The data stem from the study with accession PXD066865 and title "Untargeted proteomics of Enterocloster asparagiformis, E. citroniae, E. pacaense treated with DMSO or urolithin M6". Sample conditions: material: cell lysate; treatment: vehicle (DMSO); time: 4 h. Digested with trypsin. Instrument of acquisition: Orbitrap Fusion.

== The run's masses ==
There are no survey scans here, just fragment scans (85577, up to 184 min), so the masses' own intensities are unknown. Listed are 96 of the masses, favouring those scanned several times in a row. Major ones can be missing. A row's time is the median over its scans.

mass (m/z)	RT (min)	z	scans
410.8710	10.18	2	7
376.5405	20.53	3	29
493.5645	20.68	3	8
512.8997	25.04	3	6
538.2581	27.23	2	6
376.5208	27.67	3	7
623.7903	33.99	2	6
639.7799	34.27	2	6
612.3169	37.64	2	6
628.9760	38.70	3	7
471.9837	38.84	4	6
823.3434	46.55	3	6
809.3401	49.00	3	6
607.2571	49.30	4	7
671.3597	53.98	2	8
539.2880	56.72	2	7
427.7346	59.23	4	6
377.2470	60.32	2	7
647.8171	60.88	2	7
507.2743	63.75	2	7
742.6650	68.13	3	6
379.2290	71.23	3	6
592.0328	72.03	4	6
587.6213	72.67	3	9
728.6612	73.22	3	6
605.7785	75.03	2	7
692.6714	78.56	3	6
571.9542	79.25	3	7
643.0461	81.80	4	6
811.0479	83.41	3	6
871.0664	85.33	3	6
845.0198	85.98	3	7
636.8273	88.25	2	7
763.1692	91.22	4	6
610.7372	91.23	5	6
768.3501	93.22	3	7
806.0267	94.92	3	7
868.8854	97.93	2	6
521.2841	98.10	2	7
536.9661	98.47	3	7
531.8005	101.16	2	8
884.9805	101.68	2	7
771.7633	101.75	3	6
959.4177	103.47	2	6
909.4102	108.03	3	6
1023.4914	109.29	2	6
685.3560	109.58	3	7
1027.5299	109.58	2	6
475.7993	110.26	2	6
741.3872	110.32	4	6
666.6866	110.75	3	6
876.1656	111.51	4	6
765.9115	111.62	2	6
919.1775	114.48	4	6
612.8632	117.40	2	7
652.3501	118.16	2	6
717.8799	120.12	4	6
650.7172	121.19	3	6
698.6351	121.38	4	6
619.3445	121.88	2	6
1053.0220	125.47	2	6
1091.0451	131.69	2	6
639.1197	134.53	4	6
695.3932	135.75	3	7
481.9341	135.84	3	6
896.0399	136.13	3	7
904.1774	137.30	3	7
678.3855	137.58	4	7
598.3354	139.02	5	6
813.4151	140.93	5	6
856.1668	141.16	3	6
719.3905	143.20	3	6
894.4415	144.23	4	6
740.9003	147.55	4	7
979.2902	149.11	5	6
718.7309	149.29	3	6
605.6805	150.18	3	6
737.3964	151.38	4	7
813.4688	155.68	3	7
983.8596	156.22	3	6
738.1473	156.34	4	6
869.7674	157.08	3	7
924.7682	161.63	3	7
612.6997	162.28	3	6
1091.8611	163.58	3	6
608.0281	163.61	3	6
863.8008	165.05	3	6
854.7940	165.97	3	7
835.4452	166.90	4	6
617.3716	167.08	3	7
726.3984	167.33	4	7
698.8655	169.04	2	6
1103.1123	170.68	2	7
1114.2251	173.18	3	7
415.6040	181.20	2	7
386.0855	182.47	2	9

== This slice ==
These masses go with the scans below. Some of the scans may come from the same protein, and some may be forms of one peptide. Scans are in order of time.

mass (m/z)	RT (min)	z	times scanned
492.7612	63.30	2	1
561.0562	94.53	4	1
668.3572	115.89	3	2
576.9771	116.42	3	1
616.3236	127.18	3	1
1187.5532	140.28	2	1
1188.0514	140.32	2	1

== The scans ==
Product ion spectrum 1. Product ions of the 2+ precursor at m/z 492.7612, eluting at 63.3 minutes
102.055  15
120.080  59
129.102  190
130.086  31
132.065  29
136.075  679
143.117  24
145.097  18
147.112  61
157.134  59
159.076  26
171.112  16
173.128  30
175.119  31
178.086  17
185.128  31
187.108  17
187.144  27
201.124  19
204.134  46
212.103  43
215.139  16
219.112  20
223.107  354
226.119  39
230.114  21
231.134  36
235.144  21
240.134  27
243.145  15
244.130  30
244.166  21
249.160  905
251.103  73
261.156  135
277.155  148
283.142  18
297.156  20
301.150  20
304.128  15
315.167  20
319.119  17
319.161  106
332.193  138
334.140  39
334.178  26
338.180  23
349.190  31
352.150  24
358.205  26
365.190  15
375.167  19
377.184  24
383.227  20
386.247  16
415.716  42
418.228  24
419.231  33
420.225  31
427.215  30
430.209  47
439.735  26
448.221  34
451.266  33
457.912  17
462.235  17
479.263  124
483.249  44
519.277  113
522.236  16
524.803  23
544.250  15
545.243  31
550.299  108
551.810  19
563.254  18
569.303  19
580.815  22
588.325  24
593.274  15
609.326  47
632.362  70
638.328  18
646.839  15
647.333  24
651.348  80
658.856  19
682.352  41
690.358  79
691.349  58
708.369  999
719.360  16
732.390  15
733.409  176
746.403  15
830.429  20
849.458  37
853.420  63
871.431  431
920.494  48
Fragment ions:
120.080	immonium F
129.102	y1-H2O
130.086	y1-NH3
136.075	immonium Y
147.112	y1
159.076	GT internal
212.103	GTA-H2O internal
219.112	AF internal
230.114	GTA internal
240.134	y4^2+
243.145	y2-H2O
244.130	y2-NH3
249.160	a2
261.156	y2
277.155	b2
315.167	y3-NH3
332.193	y3
334.178	b3
377.184	GTAF internal
427.215	y8-H2O^2+
462.235	y4-NH3
479.263	y4
550.299	y5
651.348	y6
690.358	y7-H2O
708.369	y7
853.420	y8-H2O
871.431	y8
First choice: IYGTAFANK - 99%
Protein: Threonine--tRNA ligase (thrS, C0CWD1, [Clostridium] asparagiforme)

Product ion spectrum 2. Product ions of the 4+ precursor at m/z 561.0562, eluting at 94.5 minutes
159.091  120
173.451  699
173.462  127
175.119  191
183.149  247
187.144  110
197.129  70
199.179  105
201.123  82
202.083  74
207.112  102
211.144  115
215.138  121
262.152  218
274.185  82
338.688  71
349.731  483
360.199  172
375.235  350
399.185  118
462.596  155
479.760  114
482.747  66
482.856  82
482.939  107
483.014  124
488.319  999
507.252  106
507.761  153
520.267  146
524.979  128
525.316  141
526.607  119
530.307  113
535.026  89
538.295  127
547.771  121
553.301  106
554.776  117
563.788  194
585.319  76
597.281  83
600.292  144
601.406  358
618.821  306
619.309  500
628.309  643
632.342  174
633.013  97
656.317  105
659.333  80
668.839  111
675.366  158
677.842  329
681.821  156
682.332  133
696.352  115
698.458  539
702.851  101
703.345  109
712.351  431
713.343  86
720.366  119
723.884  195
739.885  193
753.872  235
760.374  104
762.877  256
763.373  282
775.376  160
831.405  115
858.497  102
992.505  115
Fragment ions:
175.119	y1
183.149	PI-CO internal
201.123	LS internal
211.144	PI internal
215.138	a2
262.152	y2
349.731	y6^2+
375.235	y3
488.319	y4
554.776	b9-H2O^2+
563.788	b9^2+
601.406	y5
619.309	b10-H2O^2+
628.309	b10^2+
632.342	b5-NH3
668.839	b11-H2O^2+
677.842	b11^2+
698.458	y6
712.351	b12-H2O^2+
762.877	b13-H2O^2+
763.373	b13-NH3^2+
First choice: EIHLREGYQEVSTPIILSR isolated at M+1 - 99%
Protein: Threonine--tRNA ligase (thrS, C0CWD1, [Clostridium] asparagiforme)

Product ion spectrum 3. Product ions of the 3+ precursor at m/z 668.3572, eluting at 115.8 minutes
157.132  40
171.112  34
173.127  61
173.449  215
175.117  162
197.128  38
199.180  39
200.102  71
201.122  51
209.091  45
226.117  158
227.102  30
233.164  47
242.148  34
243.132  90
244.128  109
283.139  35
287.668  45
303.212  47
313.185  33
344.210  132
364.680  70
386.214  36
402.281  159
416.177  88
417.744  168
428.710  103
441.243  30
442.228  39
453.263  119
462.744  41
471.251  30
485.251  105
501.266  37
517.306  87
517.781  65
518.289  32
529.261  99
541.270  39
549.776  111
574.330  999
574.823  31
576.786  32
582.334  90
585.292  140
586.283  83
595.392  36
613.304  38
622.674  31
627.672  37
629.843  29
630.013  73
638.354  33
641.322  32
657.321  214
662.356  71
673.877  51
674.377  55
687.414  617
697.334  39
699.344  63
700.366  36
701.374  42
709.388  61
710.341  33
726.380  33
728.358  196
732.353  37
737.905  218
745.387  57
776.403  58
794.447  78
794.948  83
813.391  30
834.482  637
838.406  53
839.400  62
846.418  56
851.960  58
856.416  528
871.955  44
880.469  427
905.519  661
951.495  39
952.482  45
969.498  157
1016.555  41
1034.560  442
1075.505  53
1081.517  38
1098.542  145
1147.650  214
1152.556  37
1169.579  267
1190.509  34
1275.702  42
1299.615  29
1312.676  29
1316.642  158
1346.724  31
Fragment ions:
171.112	LG internal
175.117	y1
200.102	AQ internal
226.117	b2-H2O
227.102	b2-NH3
242.148	QL internal
243.132	LE internal
244.128	b2
283.139	b3-H2O
287.668	y5^2+
303.212	y2
313.185	AQL internal
344.210	y6^2+
364.680	b8^2+
402.281	y3
416.177	b4
417.744	y7^2+
428.710	b9^2+
442.228	AQLE internal
453.263	y8^2+
485.251	b10^2+
501.266	a5
517.306	y4
517.781	y9^2+
529.261	b5
549.776	b11^2+
574.330	y5
576.786	b12-NH3^2+
585.292	b12^2+
586.283	b6
629.843	y11-NH3^2+
630.013	y18^3+
638.354	y11^2+
657.321	b7
662.356	parent-H2O^3+
673.877	y12^2+
674.377	y12^2+ isotope
687.414	y6
700.366	a8
709.388	y13^2+
710.341	b8-H2O
728.358	b8
737.905	y14^2+
794.447	y15^2+
794.948	y15^2+ isotope
834.482	y7
838.406	b9-H2O
851.960	y16^2+
856.416	b9
871.955	y17-NH3^2+
880.469	y17^2+
905.519	y8
951.495	b10-H2O
952.482	b10-NH3
969.498	b10
1016.555	y9-H2O
1034.560	y9
1081.517	b11-NH3
1098.542	b11
1147.650	y10
1152.556	b12-NH3
1169.579	b12
1275.702	y11
1299.615	b13-NH3
1316.642	b13
1346.724	y12
First choice: DKGDLGAAQLEAFIGDVKR - 99%
Protein: Threonine--tRNA ligase (thrS, C0CWD1, [Clostridium] asparagiforme)

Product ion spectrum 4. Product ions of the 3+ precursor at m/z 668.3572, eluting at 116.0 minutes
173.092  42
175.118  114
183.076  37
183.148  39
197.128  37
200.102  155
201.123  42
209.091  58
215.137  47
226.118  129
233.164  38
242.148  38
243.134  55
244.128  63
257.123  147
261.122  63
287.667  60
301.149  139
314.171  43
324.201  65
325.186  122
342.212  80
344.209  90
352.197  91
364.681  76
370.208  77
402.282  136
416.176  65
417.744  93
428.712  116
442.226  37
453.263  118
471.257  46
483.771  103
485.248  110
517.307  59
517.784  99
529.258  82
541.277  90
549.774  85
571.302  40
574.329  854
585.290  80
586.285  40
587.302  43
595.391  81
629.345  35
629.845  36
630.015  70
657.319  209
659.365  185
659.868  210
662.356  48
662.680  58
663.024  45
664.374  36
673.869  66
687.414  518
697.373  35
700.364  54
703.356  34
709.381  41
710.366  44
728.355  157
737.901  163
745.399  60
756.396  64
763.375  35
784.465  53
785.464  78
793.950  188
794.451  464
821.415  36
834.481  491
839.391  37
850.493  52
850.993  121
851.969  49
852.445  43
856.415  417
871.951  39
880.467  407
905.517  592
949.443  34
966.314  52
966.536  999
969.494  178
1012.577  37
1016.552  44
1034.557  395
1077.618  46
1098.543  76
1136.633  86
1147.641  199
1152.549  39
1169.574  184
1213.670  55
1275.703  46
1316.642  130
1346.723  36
The same precursor as scan 3 and at about the same time. Recurring here: scan 3's y10, y11, y12, y12^2+, y14^2+, y15^2+, y17^2+ and y18^3+.
Fragment ions:
175.118	y1
215.137	LE-CO internal
226.118	b2-H2O
242.148	QL internal
243.134	LE internal
244.128	b2
287.667	y5^2+
301.149	b3
314.171	LEA internal
344.209	y6^2+
364.681	b8^2+
402.282	y3
416.176	b4
417.744	y7^2+
428.712	b9^2+
442.226	AQLE internal
453.263	y8^2+
485.248	b10^2+
517.307	y4
517.784	y9^2+
529.258	b5
549.774	b11^2+
574.329	y5
585.290	b12^2+
586.285	b6
629.345	y11-H2O^2+
629.845	y11-NH3^2+
630.015	y18^3+
657.319	b7
662.356	parent-H2O^3+
662.680	parent-NH3^3+
673.869	y12^2+
687.414	y6
700.364	a8
728.355	b8
737.901	y14^2+
794.451	y15^2+
834.481	y7
839.391	b9-NH3
856.415	b9
871.951	y17-NH3^2+
880.467	y17^2+
905.517	y8
969.494	b10
1016.552	y9-H2O
1034.557	y9
1098.543	b11
1147.641	y10
1152.549	b12-NH3
1169.574	b12
1275.703	y11
1316.642	b13
1346.723	y12
First choice: DKGDLGAAQLEAFIGDVKR - 99%
Protein: Threonine--tRNA ligase (thrS, C0CWD1, [Clostridium] asparagiforme)
Likely co-fragmented peptide: QAGIPLTFYGIR [z=2] - b2 200.102, b3 257.123, b4 370.208, y6 756.396, y8 966.536

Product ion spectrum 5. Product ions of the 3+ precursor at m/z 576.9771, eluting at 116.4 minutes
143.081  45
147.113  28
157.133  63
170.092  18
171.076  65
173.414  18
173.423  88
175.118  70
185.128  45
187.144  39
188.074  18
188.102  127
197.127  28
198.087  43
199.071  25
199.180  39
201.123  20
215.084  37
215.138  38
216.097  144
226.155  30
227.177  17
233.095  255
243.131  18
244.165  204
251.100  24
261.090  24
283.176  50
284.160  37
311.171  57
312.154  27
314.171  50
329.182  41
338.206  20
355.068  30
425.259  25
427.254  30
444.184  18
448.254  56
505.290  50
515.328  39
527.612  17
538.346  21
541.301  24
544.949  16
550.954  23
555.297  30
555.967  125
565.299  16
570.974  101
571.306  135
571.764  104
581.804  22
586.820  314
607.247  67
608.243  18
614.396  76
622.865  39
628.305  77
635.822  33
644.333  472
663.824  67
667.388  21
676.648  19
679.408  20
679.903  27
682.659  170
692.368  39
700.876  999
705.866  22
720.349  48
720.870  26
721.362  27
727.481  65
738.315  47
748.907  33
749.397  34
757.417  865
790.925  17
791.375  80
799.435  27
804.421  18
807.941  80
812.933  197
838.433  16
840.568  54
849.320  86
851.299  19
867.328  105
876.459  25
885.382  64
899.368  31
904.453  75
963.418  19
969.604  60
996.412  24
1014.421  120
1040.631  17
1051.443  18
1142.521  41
Fragment ions:
175.118	y1
187.144	TL-CO internal
188.102	a2
197.127	TL-H2O internal
198.087	b2-H2O
199.071	b2-NH3
199.180	LI-CO internal
215.138	TL internal
216.097	b2
227.177	LI internal
311.171	b3-H2O
312.154	b3-NH3
329.182	b3
425.259	y3
505.290	y7^2+
538.346	y4
570.974	parent-H2O^3+
571.306	parent-NH3^3+
586.820	y8^2+
635.822	y9-NH3^2+
644.333	y9^2+
667.388	y5
692.368	y10-NH3^2+
700.876	y10^2+
720.349	b6
721.362	b11^2+
748.907	y11-NH3^2+
757.417	y11^2+
799.435	y12-NH3^2+
807.941	y12^2+
First choice: NTLIDYWREIHLR - 99%
Protein: Threonine--tRNA ligase (thrS, C0CWD1, [Clostridium] asparagiforme)
Likely co-fragmented peptide: IAELLVQIVR [z=2] - b2 185.128, b3 314.171, b4 427.254, y4 515.328, y5 614.396, y6 727.481, y7 840.568, y8 969.604

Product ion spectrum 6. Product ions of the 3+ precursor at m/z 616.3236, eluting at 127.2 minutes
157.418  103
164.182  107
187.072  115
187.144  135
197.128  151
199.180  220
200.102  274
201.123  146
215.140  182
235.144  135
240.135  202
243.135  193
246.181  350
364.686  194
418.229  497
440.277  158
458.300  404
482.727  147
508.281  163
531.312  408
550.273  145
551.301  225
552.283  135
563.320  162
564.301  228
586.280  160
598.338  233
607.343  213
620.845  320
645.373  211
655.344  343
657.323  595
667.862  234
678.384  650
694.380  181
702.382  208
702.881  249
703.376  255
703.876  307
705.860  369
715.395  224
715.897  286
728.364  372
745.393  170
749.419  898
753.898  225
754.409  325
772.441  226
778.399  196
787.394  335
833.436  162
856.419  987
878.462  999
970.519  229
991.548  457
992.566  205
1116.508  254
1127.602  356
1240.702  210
Compared with scan 3, this peptide measures about 156.10 Da lighter. Recurring here: that scan's b6, b7, b8, b8^2+ and b9. Moved by the same mass: scan 3's y3 to 246.181 (y2 here), y5 to 418.229 (y4 here), y6 to 531.312 (y5 here), y7 to 678.384 (y6 here), y8 to 749.419 (y7 here).
Fragment ions:
200.102	AQ internal
215.140	LE-CO internal
243.135	LE internal
246.181	y2
364.686	b8^2+
418.229	y4
531.312	y5
551.301	y10-H2O^2+
586.280	b6
657.323	b7
678.384	y6
728.364	b8
749.419	y7
856.419	b9
878.462	y8
991.548	y9
First choice: DKGDLGAAQLEAFIGDVK - 99%
Protein: Threonine--tRNA ligase (thrS, C0CWD1, [Clostridium] asparagiforme)

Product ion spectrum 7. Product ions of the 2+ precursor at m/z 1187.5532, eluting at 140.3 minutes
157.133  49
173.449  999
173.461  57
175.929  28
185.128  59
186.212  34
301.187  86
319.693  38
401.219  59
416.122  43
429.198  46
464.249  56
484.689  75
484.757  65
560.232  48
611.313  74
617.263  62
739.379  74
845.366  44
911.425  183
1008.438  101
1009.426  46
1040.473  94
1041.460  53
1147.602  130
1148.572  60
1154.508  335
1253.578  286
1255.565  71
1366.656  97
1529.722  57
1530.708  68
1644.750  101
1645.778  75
Fragment ions:
157.133	a2
185.128	b2
301.187	y3
429.198	b4
464.249	y4
560.232	b5
611.313	y5
617.263	b6
739.379	y7
845.366	b8
911.425	y9
1008.438	b9
1040.473	y10
1154.508	y11
1253.578	y12
1366.656	y13
1529.722	y14
1644.750	y15
First choice: ALEDMGLDYIVNEGDGAFYGPK - 99%
Protein: Threonine--tRNA ligase (thrS, C0CWD1, [Clostridium] asparagiforme)

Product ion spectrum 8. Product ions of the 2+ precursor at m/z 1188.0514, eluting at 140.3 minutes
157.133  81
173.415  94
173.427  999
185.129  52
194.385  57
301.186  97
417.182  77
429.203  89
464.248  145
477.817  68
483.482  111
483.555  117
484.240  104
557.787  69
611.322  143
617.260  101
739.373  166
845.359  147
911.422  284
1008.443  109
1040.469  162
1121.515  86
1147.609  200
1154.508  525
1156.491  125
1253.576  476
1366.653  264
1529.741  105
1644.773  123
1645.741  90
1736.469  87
Fragment ions:
157.133	a2
185.129	b2
301.186	y3
417.182	DMGL internal
429.203	b4
464.248	y4
611.322	y5
617.260	b6
739.373	y7
845.359	b8
911.422	y9
1008.443	b9
1040.469	y10
1121.515	b10
1154.508	y11
1253.576	y12
1366.653	y13
1529.741	y14
1644.773	y15
First choice: ALEDMGLDYIVNEGDGAFYGPK isolated at M+1 - 99%
Protein: Threonine--tRNA ligase (thrS, C0CWD1, [Clostridium] asparagiforme)

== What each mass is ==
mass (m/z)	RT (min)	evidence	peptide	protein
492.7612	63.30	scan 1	IYGTAFANK	thrS
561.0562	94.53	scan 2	EIHLREGYQEVSTPIILSR isolated at M+1	thrS
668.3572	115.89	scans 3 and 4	DKGDLGAAQLEAFIGDVKR	thrS
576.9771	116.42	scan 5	NTLIDYWREIHLR	thrS
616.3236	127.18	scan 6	DKGDLGAAQLEAFIGDVK	thrS
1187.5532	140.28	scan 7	ALEDMGLDYIVNEGDGAFYGPK	thrS
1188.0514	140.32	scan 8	ALEDMGLDYIVNEGDGAFYGPK isolated at M+1	thrS

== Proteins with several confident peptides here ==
- Scans 1, 2, 3, 4, 5, 6, 7 and 8: 6 peptides of Threonine--tRNA ligase (thrS, C0CWD1, [Clostridium] asparagiforme). These scans cover residues 166-174, 223-249, 391-412 and 559-577 of its 584 residues.